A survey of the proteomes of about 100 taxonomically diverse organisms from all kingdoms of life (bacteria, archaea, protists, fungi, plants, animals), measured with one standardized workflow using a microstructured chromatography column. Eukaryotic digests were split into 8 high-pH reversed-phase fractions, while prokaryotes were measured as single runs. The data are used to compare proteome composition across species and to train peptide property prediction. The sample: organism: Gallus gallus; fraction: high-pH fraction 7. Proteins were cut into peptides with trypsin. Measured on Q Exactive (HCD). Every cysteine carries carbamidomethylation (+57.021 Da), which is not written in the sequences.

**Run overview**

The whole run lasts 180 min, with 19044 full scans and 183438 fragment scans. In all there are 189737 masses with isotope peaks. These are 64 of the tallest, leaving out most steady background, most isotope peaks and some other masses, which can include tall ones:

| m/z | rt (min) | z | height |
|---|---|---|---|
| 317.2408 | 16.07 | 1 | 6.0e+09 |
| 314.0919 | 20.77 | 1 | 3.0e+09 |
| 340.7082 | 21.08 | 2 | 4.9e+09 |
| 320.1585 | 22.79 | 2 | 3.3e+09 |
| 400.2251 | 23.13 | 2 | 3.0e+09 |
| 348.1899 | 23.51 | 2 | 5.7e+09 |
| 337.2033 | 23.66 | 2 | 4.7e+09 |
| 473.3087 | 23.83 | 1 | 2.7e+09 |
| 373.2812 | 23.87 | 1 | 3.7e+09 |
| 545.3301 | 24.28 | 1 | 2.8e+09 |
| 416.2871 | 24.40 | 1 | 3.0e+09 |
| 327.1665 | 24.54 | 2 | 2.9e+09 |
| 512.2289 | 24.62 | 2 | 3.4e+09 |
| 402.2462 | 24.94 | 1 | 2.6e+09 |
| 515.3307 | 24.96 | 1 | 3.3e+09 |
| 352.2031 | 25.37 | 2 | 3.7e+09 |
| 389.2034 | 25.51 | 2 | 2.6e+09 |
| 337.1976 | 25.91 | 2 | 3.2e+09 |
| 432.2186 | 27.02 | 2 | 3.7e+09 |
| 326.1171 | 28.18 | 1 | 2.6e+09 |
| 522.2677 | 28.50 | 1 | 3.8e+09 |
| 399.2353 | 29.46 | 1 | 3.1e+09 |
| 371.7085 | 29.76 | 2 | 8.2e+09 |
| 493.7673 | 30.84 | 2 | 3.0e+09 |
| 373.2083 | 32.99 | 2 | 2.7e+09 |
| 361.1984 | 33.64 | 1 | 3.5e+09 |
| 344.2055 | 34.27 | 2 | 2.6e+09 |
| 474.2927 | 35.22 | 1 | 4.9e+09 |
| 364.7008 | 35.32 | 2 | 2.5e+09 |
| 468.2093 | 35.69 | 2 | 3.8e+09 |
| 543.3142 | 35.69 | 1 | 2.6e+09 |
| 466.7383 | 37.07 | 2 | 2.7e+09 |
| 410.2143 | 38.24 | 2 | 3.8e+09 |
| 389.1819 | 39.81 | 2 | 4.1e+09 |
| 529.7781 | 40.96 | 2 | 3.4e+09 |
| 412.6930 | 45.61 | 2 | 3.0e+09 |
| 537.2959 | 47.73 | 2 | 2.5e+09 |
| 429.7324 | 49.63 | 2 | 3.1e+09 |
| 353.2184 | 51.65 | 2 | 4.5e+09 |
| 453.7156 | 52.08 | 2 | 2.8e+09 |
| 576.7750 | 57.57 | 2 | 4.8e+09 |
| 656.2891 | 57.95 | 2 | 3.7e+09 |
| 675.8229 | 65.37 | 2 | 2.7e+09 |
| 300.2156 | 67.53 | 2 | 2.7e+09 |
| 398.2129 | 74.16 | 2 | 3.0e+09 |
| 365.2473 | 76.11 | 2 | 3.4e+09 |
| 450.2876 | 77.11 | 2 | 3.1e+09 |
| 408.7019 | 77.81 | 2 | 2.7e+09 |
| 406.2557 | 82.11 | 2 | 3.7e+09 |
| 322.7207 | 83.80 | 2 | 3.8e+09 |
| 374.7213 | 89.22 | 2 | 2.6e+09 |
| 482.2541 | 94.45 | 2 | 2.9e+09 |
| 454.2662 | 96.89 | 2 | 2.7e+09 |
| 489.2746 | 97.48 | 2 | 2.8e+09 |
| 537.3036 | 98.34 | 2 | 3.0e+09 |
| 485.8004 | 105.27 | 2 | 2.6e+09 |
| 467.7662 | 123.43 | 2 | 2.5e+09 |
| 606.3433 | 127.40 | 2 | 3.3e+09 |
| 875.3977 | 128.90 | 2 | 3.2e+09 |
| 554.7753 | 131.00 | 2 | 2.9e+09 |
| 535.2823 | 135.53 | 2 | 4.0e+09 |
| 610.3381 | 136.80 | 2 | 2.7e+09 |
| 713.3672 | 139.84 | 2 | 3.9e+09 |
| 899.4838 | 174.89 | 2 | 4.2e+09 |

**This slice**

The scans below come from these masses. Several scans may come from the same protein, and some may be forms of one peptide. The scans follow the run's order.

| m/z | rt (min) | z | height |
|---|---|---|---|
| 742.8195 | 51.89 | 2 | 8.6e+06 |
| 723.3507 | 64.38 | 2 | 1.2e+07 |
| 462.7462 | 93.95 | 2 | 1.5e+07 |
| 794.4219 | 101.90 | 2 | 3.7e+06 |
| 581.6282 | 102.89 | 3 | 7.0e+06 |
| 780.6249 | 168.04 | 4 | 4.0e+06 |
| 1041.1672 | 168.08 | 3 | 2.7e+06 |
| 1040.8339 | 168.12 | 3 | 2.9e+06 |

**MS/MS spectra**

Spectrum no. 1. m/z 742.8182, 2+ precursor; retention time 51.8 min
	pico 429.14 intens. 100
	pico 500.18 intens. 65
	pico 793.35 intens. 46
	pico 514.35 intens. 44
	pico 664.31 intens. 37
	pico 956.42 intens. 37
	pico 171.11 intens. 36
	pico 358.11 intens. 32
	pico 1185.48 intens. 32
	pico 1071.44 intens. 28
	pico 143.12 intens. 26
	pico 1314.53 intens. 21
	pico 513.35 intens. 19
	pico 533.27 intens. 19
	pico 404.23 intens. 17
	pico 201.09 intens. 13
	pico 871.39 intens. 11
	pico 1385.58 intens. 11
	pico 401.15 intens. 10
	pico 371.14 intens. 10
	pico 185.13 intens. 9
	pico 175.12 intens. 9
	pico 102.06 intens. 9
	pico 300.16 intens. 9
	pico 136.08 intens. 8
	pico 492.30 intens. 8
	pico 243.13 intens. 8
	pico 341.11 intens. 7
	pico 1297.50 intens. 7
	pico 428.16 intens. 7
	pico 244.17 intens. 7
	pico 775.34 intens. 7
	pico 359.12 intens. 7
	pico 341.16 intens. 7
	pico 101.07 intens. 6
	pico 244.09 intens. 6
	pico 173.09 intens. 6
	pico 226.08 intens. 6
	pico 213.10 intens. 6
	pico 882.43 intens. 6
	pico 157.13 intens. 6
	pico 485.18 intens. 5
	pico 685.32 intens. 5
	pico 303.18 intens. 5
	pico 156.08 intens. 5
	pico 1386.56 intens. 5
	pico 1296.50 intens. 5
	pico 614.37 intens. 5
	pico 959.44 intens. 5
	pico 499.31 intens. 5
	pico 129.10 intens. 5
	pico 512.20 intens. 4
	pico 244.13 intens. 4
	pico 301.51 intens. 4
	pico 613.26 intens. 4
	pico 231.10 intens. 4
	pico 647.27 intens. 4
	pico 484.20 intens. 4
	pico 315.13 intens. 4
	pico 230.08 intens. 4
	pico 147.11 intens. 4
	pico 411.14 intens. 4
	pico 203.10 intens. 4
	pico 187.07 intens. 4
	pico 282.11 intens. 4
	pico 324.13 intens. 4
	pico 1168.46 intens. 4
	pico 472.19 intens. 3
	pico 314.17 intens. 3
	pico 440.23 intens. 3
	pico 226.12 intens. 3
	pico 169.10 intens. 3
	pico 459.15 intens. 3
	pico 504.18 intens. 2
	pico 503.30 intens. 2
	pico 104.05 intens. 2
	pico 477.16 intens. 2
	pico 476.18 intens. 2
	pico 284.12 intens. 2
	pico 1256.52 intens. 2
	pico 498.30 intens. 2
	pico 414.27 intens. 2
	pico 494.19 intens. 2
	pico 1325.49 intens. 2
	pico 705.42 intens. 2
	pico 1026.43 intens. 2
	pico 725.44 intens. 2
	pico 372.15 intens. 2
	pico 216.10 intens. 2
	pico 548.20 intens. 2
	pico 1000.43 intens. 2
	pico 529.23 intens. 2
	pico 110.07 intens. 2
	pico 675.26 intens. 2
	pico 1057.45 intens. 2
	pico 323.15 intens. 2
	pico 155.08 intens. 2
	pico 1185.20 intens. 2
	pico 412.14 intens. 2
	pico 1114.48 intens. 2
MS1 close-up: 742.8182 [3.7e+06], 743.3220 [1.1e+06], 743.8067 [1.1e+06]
Proposed sequence: VAENDYEMETQR
Estimated confidence: very high
Other contenders: none found
Source protein: Neurofibromin (NF1, A0A8V1ADH8)
Fragment assignments: 101.07 (immonium Q) | 102.06 (immonium E) | 104.05 (immonium M) | 136.08 (immonium Y) | 143.12 (a2+) | 171.11 (b2+) | 175.12 (y1+) | 300.16 (b3+) | 303.18 (y2+) | 315.13 (int AEN) | 404.23 (y3+) | 512.20 (b5-NH3+) | 529.23 (b5+) | 533.27 (y4+) | 664.31 (y5+) | 675.26 (b6-NH3+) | 775.34 (y6-H2O+) | 793.35 (y6+) | 956.42 (y7+) | 1071.44 (y8+) | 1168.46 (y9-NH3+) | 1185.48 (y9+) | 1297.50 (y10-NH3+) | 1314.53 (y10+)

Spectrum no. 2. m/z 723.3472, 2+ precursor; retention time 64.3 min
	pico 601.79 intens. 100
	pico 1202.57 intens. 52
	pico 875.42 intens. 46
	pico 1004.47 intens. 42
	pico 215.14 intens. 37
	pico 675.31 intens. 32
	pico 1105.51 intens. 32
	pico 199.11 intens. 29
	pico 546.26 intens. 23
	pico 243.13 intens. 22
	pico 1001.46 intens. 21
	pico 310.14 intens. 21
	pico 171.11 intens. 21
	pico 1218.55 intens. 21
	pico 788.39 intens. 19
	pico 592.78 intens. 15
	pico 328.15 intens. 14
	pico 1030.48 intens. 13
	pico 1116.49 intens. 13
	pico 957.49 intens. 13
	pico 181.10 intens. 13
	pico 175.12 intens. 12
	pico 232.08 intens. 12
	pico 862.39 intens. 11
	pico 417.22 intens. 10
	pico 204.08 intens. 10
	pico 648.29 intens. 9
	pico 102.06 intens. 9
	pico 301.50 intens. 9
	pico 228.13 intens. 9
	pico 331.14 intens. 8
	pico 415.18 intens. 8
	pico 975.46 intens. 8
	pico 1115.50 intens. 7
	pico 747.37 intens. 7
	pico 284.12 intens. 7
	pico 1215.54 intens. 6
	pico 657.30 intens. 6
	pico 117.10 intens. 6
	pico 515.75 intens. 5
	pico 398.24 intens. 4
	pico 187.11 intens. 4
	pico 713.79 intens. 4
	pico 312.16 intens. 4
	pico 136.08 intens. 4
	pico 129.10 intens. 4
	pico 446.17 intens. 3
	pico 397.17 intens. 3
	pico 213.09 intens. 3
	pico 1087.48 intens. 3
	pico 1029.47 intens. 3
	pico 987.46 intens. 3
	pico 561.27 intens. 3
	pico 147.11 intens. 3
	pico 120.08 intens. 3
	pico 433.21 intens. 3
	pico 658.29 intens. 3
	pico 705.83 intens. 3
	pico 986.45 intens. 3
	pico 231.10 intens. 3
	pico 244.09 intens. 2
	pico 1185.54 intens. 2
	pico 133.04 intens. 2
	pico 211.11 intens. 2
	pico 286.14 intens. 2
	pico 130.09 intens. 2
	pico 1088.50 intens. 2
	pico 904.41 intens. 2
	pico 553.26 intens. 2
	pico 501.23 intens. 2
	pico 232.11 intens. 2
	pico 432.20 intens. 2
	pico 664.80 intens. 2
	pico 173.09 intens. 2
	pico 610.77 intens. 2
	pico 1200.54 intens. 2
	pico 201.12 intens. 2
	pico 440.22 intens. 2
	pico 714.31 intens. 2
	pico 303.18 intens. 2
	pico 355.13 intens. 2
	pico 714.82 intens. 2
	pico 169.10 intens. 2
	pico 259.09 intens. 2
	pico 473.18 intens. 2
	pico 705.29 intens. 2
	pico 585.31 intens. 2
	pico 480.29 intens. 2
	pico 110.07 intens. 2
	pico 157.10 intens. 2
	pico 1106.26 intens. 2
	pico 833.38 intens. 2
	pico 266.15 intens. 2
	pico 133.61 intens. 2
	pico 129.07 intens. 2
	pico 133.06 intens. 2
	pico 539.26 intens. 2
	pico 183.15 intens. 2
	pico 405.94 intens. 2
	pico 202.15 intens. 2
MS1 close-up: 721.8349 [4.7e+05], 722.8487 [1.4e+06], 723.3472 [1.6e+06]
Proposed sequence: LEPTESLEENQR as its M+1 isotope
Estimated confidence: high
Other contenders: none found
Source protein: Neurofibromin (NF1, A0A8V1ADH8)
Fragment assignments: 102.06 (immonium E) | 171.11 (int PT-CO) | 175.12 (y1+) | 181.10 (int PT-H2O) | 199.11 (int PT) | 201.12 (int SL) | 213.09 (int TE-H2O) | 215.14 (a2+) | 231.10 (int TE) | 243.13 (b2+) | 244.09 (int EN) | 259.09 (int EE) | 303.18 (y2+) | 310.14 (int EPT-H2O) | 328.15 (int EPT) | 415.18 (int PTES) | 417.22 (y3+) | 546.26 (y4+) | 553.26 (y9++) | 592.78 (y10-H2O++) | 601.79 (y10++) | 675.31 (y5+) | 788.39 (y6+) | 875.42 (y7+) | 986.45 (y8-H2O+) | 1004.47 (y8+) | 1105.51 (y9+) | 1185.54 (y10-NH3+) | 1202.57 (y10+)

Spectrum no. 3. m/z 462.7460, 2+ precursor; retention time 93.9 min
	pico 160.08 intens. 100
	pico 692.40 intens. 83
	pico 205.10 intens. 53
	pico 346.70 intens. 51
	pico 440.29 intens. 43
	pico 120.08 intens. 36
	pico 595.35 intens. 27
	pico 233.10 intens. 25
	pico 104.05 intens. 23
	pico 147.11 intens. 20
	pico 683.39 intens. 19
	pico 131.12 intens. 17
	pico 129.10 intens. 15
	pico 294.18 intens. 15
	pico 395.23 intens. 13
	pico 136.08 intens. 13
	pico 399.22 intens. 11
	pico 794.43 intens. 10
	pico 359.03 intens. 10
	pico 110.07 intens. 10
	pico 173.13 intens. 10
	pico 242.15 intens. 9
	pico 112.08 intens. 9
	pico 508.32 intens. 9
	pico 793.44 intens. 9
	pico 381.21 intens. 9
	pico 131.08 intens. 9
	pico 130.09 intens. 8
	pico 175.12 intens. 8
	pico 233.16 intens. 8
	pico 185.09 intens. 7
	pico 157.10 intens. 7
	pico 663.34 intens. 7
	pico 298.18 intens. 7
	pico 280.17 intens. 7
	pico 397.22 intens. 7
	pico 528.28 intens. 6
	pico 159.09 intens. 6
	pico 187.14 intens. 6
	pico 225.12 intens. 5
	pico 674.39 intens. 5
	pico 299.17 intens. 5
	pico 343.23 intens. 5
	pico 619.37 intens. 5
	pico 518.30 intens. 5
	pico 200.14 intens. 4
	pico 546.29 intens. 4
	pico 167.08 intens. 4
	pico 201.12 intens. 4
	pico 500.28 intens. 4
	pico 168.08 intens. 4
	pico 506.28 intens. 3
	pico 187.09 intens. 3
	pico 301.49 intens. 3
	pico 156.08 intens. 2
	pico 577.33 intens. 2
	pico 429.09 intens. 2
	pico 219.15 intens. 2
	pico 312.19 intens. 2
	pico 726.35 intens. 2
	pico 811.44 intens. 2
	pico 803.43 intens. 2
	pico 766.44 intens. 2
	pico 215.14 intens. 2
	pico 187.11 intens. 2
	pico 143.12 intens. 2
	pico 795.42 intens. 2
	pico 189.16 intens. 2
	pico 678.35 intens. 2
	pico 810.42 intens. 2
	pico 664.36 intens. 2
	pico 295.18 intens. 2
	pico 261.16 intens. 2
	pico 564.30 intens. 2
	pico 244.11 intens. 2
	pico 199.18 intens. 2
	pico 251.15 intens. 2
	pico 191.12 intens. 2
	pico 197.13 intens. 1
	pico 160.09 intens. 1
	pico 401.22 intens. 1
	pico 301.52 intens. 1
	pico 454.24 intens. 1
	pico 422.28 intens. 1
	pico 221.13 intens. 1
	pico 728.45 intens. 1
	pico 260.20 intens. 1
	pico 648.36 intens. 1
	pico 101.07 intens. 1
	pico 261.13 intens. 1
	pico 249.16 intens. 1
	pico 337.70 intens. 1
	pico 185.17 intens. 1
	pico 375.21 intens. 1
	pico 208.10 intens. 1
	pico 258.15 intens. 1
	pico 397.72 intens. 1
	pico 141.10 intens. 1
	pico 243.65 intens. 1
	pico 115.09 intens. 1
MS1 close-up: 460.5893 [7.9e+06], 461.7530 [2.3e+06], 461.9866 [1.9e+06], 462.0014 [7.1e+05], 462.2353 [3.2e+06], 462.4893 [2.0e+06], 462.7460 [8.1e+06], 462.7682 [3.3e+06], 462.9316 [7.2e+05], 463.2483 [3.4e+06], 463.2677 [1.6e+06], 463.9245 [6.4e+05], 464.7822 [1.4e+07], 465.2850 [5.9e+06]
Proposed sequence: MTPSLTFK
Estimated confidence: very high
Other contenders: none found
Source protein: Neurofibromin (NF1, A0A8V1ADH8)
Fragment assignments: 104.05 (immonium M) | 120.08 (immonium F) | 129.10 (y1-H2O+) | 130.09 (y1-NH3+) | 147.11 (y1+) | 157.10 (int PS-CO) | 167.08 (int PS-H2O) | 173.13 (int SL-CO) | 185.09 (int PS) | 187.14 (int LT-CO) | 197.13 (int LT-H2O) | 201.12 (int SL) | 205.10 (a2+) | 215.14 (int LT) | 233.10 (b2+) | 294.18 (y2+) | 298.18 (y5++) | 337.70 (y6-H2O++) | 346.70 (y6++) | 395.23 (y3+) | 397.22 (y7++) | 508.32 (y4+) | 546.29 (int PSLTF) | 577.33 (y5-H2O+) | 595.35 (y5+) | 674.39 (y6-H2O+) | 692.40 (y6+) | 793.44 (y7+)

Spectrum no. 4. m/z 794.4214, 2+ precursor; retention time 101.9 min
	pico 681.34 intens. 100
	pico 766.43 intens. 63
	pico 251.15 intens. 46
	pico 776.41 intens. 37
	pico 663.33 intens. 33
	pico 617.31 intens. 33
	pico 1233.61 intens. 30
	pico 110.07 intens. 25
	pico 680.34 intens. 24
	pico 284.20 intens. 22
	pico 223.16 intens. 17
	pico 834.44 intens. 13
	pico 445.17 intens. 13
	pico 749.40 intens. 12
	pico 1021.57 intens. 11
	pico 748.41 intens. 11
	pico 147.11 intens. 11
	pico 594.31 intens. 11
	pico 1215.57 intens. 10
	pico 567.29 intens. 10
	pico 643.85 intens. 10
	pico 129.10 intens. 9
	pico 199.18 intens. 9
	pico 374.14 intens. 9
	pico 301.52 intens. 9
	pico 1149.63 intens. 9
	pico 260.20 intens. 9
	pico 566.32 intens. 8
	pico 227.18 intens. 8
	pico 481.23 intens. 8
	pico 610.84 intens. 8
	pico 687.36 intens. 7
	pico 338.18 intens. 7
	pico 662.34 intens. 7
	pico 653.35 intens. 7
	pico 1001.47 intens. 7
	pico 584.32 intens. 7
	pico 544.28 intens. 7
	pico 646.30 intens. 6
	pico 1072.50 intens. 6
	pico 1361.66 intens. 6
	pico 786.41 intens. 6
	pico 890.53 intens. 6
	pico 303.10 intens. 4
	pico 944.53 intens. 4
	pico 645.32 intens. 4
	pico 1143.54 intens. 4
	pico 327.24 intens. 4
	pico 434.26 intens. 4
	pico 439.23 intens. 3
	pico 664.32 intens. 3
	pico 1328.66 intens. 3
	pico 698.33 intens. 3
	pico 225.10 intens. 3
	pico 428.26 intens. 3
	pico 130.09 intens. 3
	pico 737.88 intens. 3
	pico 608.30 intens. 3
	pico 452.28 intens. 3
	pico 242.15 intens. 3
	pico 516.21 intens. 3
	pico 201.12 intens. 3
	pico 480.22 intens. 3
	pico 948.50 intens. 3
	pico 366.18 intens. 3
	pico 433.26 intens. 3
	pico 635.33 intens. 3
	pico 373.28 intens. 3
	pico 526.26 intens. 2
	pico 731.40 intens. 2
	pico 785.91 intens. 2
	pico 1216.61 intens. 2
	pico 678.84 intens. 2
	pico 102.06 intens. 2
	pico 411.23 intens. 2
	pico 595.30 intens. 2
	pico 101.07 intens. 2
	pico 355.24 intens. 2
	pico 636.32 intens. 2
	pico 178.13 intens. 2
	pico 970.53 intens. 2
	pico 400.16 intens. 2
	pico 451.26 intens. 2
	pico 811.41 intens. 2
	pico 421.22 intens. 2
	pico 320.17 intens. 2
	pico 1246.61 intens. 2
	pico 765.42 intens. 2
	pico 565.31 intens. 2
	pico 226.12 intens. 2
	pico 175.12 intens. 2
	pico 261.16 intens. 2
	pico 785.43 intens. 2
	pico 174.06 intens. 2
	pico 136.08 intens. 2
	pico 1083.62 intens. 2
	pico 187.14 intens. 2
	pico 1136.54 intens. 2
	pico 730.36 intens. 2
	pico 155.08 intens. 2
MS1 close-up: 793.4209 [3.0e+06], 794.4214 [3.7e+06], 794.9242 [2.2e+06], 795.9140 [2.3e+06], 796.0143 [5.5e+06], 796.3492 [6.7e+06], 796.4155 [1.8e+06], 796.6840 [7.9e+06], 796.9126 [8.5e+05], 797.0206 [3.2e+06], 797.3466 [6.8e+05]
Proposed sequence: LTSHQMLSSTEILK
Estimated confidence: very high
Other contenders: none found
Source protein: Neurofibromin (NF1, A0A8V1ADH8)
Fragment assignments: 101.07 (immonium Q) | 102.06 (immonium E) | 110.07 (immonium H) | 129.10 (y1-H2O+) | 130.09 (y1-NH3+) | 147.11 (y1+) | 187.14 (a2+) | 260.20 (y2+) | 373.28 (y3+) | 411.23 (a4+) | 421.22 (b4-H2O+) | 439.23 (b4+) | 566.32 (y10-H2O++) | 567.29 (b5+) | 608.30 (b11++) | 635.33 (y11-NH3++) | 643.85 (y11++) | 678.84 (y12-NH3++) | 687.36 (y12++) | 698.33 (b6+) | 737.88 (y13++) | 785.43 (parent-H2O++) | 785.91 (parent-NH3++) | 811.41 (b7+) | 890.53 (y8+) | 1021.57 (y9+) | 1149.63 (y10+) | 1215.57 (b11+) | 1328.66 (b12+)

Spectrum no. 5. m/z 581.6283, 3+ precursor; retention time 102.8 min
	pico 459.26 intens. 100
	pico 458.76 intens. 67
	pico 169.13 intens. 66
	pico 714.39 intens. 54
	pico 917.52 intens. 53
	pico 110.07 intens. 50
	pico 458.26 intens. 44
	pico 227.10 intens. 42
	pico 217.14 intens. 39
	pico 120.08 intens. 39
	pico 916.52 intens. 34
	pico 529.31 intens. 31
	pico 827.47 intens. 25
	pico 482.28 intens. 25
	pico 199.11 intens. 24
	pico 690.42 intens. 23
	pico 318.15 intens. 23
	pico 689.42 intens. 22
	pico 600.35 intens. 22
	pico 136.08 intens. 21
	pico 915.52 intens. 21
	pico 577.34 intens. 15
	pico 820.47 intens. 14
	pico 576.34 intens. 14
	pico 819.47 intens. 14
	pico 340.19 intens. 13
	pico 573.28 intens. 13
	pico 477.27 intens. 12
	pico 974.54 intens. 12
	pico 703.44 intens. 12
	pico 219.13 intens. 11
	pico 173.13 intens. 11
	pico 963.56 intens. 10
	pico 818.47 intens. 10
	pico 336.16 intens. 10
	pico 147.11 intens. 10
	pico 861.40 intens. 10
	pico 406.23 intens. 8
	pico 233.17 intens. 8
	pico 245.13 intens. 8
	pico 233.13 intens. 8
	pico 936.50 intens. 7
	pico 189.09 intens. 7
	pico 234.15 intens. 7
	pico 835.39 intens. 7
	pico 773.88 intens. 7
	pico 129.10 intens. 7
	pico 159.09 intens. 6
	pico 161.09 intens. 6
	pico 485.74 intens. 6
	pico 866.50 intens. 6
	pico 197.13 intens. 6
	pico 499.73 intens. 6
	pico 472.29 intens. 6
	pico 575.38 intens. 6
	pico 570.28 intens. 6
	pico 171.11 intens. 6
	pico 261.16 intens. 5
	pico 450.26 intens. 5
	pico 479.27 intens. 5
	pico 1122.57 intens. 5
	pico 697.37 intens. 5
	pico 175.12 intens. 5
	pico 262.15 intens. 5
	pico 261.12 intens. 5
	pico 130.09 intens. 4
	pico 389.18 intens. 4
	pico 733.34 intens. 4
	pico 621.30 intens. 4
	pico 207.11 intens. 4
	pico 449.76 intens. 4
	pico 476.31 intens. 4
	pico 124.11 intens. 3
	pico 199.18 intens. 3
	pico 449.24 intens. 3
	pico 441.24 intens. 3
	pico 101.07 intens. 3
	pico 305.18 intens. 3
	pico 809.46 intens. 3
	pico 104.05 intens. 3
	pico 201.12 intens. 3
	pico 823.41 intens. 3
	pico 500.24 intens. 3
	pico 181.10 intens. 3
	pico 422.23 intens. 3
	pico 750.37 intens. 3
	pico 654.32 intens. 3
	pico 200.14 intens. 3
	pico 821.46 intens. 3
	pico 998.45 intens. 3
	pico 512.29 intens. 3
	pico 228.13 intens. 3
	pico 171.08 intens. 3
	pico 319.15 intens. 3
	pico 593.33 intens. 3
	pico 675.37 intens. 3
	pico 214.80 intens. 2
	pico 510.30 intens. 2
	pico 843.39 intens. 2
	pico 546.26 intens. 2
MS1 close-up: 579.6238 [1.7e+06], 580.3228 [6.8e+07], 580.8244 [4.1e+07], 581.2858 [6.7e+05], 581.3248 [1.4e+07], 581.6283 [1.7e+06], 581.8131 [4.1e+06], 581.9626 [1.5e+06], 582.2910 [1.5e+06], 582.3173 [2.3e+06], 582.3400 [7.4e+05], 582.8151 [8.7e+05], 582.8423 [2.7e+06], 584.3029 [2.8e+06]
Proposed sequence: PVADTHWSSLNLTSSK
Estimated confidence: very low
Other contenders: none found
Source protein: Neurofibromin (NF1, A0A8V1ADH8), if the peptide is right
Fragment assignments: 110.07 (immonium H) | 129.10 (y1-H2O+) | 130.09 (y1-NH3+) | 147.11 (y1+) | 159.09 (immonium W) | 161.09 (y3++) | 169.13 (a2+) | 197.13 (b2+) | 234.15 (y2+) | 422.23 (y4+) | 621.30 (b6+) | 773.88 (y14++) | 823.41 (y15++) | 936.50 (y9+) | 1122.57 (y10+)

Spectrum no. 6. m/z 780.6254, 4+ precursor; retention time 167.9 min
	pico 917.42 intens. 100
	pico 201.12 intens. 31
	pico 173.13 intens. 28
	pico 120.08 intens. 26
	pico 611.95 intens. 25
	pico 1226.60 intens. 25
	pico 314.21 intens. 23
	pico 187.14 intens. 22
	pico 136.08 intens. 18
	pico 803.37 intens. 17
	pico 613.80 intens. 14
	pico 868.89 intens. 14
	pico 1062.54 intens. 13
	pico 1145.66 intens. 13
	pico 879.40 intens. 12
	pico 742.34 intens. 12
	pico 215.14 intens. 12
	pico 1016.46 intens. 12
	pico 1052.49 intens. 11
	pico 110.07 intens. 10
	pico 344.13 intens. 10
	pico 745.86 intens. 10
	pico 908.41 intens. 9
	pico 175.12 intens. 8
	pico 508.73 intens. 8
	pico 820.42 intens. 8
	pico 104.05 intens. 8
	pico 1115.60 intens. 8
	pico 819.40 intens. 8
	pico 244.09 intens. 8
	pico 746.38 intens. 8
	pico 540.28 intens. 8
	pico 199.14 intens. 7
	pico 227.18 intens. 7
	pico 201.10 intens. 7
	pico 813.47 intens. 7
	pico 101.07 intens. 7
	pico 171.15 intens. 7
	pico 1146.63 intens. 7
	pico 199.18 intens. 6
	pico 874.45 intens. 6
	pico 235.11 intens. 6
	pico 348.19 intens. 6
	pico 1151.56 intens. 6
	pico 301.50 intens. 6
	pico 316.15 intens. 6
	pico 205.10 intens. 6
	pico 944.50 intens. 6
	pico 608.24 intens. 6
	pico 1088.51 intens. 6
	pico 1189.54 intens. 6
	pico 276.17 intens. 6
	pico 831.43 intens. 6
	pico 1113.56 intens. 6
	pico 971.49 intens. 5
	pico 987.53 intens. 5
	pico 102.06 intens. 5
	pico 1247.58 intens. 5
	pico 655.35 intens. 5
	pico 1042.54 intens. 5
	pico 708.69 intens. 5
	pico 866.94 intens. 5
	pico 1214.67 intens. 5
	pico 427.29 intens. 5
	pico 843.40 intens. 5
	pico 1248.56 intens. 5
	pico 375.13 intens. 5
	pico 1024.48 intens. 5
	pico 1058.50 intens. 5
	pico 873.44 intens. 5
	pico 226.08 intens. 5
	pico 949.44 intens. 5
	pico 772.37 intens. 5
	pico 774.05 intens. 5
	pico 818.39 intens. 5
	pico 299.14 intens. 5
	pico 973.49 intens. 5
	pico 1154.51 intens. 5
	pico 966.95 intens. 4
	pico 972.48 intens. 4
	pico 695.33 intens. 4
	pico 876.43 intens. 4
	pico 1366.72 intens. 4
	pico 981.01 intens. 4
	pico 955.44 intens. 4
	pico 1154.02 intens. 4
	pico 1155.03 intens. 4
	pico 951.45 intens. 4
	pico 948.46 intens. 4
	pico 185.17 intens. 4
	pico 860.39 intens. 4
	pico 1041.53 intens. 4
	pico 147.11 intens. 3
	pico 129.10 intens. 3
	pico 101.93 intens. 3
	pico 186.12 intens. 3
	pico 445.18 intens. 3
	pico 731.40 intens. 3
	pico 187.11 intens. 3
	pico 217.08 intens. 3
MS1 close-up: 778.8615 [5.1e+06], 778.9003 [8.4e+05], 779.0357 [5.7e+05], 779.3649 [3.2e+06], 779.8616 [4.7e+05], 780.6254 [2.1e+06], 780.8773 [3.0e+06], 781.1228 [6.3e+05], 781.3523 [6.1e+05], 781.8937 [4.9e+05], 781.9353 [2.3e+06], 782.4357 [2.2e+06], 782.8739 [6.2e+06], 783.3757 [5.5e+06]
Proposed sequence: SLLLTDVAMENVPMDTYPIHHSDTTYR
Estimated confidence: very high
Other contenders: none found
Source protein: Neurofibromin (NF1, A0A8V1ADH8)
Fragment assignments: 102.06 (immonium E) | 104.05 (immonium M) | 110.07 (immonium H) | 136.08 (immonium Y) | 173.13 (a2+) | 175.12 (y1+) | 187.14 (int LT-CO) | 199.18 (int LL-CO) | 201.12 (b2+) | 215.14 (int LT) | 217.08 (int TD) | 226.08 (int EN-H2O) | 227.18 (int LL) | 244.09 (int EN) | 314.21 (b3+) | 316.15 (int TDV) | 344.13 (int PMD) | 375.13 (int MEN) | 427.29 (b4+) | 445.18 (int PMDT) | 508.73 (y8++) | 540.28 (y4+) | 608.24 (int PMDTY) | 611.95 (y15+++) | 613.80 (y10++) | 695.33 (y11++) | 742.34 (y6+) | 745.86 (y12++) | 803.37 (y13++) | 813.47 (b8+) | 868.89 (y14++) | 879.40 (y7+) | 908.41 (y15-H2O++) | 917.42 (y15++) | 966.95 (y16++) | 1016.46 (y8+) | 1154.02 (y19++) | 1189.54 (y20++) | 1226.60 (y10+)

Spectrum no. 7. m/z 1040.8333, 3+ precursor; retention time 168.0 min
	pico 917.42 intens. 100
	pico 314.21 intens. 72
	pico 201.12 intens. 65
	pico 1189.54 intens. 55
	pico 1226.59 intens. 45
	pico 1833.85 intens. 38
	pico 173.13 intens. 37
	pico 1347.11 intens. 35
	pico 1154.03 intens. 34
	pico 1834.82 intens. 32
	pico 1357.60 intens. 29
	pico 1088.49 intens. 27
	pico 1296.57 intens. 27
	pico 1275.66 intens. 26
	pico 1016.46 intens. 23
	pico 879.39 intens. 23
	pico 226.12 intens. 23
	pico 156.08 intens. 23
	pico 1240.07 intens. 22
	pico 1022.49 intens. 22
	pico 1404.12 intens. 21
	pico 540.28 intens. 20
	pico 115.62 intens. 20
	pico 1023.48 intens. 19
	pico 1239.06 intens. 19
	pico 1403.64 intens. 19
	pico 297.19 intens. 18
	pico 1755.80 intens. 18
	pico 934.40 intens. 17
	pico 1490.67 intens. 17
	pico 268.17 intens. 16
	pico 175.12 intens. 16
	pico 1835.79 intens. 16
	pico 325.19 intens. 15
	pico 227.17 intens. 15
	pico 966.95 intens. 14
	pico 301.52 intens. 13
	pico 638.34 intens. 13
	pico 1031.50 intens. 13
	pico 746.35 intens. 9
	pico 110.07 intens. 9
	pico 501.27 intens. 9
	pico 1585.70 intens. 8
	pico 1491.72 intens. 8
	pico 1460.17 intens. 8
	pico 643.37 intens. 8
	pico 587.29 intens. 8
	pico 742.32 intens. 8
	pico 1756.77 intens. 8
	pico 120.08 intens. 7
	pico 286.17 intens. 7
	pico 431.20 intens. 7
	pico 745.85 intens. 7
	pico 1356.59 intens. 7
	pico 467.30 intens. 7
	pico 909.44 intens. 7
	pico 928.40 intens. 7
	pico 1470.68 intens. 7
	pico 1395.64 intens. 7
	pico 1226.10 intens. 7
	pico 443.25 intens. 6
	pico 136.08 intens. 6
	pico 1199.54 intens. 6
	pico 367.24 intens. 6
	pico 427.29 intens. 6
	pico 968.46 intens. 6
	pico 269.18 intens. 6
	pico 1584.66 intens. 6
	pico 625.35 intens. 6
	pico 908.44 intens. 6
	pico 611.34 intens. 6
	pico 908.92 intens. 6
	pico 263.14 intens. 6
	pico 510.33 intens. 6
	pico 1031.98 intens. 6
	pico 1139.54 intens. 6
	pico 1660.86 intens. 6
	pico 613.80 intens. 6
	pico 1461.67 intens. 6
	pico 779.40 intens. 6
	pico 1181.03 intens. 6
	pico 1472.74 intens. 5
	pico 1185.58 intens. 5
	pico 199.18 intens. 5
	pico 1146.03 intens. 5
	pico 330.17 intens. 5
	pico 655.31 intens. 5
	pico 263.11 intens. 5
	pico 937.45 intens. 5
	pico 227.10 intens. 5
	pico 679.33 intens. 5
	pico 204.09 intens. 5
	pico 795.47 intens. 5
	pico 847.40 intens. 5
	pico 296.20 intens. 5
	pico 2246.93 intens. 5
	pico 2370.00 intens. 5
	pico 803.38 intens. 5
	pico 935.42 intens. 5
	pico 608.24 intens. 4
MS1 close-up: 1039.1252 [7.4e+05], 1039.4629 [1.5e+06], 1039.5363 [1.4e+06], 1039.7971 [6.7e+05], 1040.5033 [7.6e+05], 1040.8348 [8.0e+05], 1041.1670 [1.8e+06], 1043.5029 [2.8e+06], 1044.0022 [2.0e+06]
Proposed sequence: SLLLTDVAMENVPMDTYPIHHSDTTYR as its M+1 isotope
Estimated confidence: very high
Other contenders: none found
Source protein: Neurofibromin (NF1, A0A8V1ADH8)
Fragment assignments: 110.07 (immonium H) | 136.08 (immonium Y) | 173.13 (a2+) | 175.12 (y1+) | 199.18 (int LL-CO) | 201.12 (b2+) | 227.17 (int LL) | 296.20 (b3-H2O+) | 314.21 (b3+) | 330.17 (int LTD) | 427.29 (b4+) | 431.20 (y7-H2O++) | 510.33 (b5-H2O+) | 540.28 (y4+) | 608.24 (int PMDTY) | 613.80 (y10++) | 625.35 (b6-H2O+) | 643.37 (b6+) | 655.31 (y5+) | 745.85 (y12++) | 746.35 (y12++ M+1) | 795.47 (b8-H2O+) | 803.38 (y13++) | 879.39 (y7+) | 917.42 (y15++) | 966.95 (y16++) | 1016.46 (y8+) | 1088.49 (y18++) | 1154.03 (y19++) | 1181.03 (y20-NH3++) | 1189.54 (y20++) | 1226.59 (y10+) | 1239.06 (y21++) | 1296.57 (y22++) | 1347.11 (y23++) | 1403.64 (y24++) | 1460.17 (y25++) | 1833.85 (y15+)

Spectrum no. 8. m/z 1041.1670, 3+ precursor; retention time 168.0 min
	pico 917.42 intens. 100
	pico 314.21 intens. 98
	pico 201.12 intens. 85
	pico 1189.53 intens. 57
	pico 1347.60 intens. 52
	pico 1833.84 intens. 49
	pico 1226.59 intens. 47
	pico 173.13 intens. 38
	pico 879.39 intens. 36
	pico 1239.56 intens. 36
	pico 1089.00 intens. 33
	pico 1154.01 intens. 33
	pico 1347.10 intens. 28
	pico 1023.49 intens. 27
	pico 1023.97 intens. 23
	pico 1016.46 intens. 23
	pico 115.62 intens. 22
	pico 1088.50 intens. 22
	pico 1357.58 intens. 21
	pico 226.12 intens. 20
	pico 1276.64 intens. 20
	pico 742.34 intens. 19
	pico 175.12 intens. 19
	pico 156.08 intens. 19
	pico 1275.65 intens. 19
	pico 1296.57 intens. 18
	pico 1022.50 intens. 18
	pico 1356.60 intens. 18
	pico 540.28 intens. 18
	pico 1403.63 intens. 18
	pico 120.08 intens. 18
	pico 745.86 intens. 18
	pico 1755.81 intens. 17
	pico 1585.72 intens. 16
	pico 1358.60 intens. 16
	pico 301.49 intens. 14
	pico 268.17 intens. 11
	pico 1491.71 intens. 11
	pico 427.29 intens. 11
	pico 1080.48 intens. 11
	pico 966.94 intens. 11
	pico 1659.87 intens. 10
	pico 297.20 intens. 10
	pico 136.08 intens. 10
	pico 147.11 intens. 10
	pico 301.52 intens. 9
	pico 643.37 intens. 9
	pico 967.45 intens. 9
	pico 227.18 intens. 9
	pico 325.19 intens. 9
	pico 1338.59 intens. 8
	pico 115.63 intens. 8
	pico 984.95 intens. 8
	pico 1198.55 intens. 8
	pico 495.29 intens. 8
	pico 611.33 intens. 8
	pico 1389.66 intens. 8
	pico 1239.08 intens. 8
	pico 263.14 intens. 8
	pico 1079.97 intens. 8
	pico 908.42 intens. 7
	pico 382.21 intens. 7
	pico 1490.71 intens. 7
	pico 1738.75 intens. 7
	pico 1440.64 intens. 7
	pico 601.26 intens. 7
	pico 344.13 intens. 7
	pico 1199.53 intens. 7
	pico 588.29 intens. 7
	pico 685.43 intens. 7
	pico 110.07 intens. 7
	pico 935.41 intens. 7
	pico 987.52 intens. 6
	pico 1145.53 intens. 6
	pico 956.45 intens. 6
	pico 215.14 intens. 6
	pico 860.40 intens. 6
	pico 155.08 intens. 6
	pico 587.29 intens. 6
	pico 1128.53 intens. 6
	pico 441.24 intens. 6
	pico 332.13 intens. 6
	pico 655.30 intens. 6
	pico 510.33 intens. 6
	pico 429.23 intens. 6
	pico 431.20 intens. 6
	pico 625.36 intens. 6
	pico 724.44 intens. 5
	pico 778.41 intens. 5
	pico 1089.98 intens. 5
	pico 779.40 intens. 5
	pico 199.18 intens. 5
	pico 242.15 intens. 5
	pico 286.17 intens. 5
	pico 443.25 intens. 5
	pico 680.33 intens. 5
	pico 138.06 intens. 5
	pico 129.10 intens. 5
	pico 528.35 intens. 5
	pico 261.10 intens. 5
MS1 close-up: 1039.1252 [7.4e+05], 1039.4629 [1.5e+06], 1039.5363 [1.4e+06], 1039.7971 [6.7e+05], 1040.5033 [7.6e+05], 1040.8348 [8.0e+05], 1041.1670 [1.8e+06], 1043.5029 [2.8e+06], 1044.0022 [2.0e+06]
Proposed sequence: SLLLTDVAMENVPMDTYPIHHSDTTYR as its M+2 isotope
Estimated confidence: very high
Other contenders: none found
Source protein: Neurofibromin (NF1, A0A8V1ADH8)
Fragment assignments: 110.07 (immonium H) | 136.08 (immonium Y) | 173.13 (a2+) | 175.12 (y1+) | 199.18 (int LL-CO) | 201.12 (b2+) | 215.14 (int LT) | 227.18 (int LL) | 314.21 (b3+) | 332.13 (int AME) | 344.13 (int PMD) | 427.29 (b4+) | 429.23 (int LTDV) | 431.20 (y7-H2O++) | 443.25 (int LLTD) | 510.33 (b5-H2O+) | 528.35 (b5+) | 540.28 (y4+) | 625.36 (b6-H2O+) | 643.37 (b6+) | 655.30 (y5+) | 724.44 (b7-H2O+) | 742.34 (y6+) | 745.86 (y12++) | 879.39 (y7+) | 908.42 (y15-H2O++) | 917.42 (y15++) | 966.94 (y16++) | 1016.46 (y8+) | 1023.97 (y17++) | 1079.97 (y18-NH3++) | 1088.50 (y18++) | 1089.00 (y18++ M+1) | 1154.01 (y19++) | 1189.53 (y20++) | 1226.59 (y10+) | 1239.08 (y21++) | 1296.57 (y22++) | 1338.59 (y23-NH3++) | 1347.10 (y23++) | 1347.60 (y23++ M+1) | 1389.66 (y11+) | 1403.63 (y24++) | 1490.71 (y12+) | 1491.71 (y12+ M+1) | 1833.84 (y15+)

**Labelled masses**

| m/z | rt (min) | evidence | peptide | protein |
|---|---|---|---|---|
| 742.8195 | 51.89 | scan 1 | VAENDYEMETQR | NF1 |
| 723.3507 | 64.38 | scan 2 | LEPTESLEENQR as its M+1 isotope | NF1 |
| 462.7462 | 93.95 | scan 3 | MTPSLTFK | NF1 |
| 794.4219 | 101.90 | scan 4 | LTSHQMLSSTEILK | NF1 |
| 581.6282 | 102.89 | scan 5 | PVADTHWSSLNLTSSK (only a guess) | NF1, if the peptide is right |
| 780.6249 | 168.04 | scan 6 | SLLLTDVAMENVPMDTYPIHHSDTTYR | NF1 |
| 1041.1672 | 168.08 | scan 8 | SLLLTDVAMENVPMDTYPIHHSDTTYR as its M+2 isotope | NF1 |
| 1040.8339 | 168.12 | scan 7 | SLLLTDVAMENVPMDTYPIHHSDTTYR as its M+1 isotope | NF1 |

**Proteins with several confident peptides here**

- Scans 1, 2, 3, 4, 6, 7 and 8: 5 peptides of Neurofibromin (NF1, A0A8V1ADH8). These scans cover residues 462-469, 585-598, 1321-1332, 2455-2481 and 2567-2578 of its 2850 residues. Scan 5 may belong here too.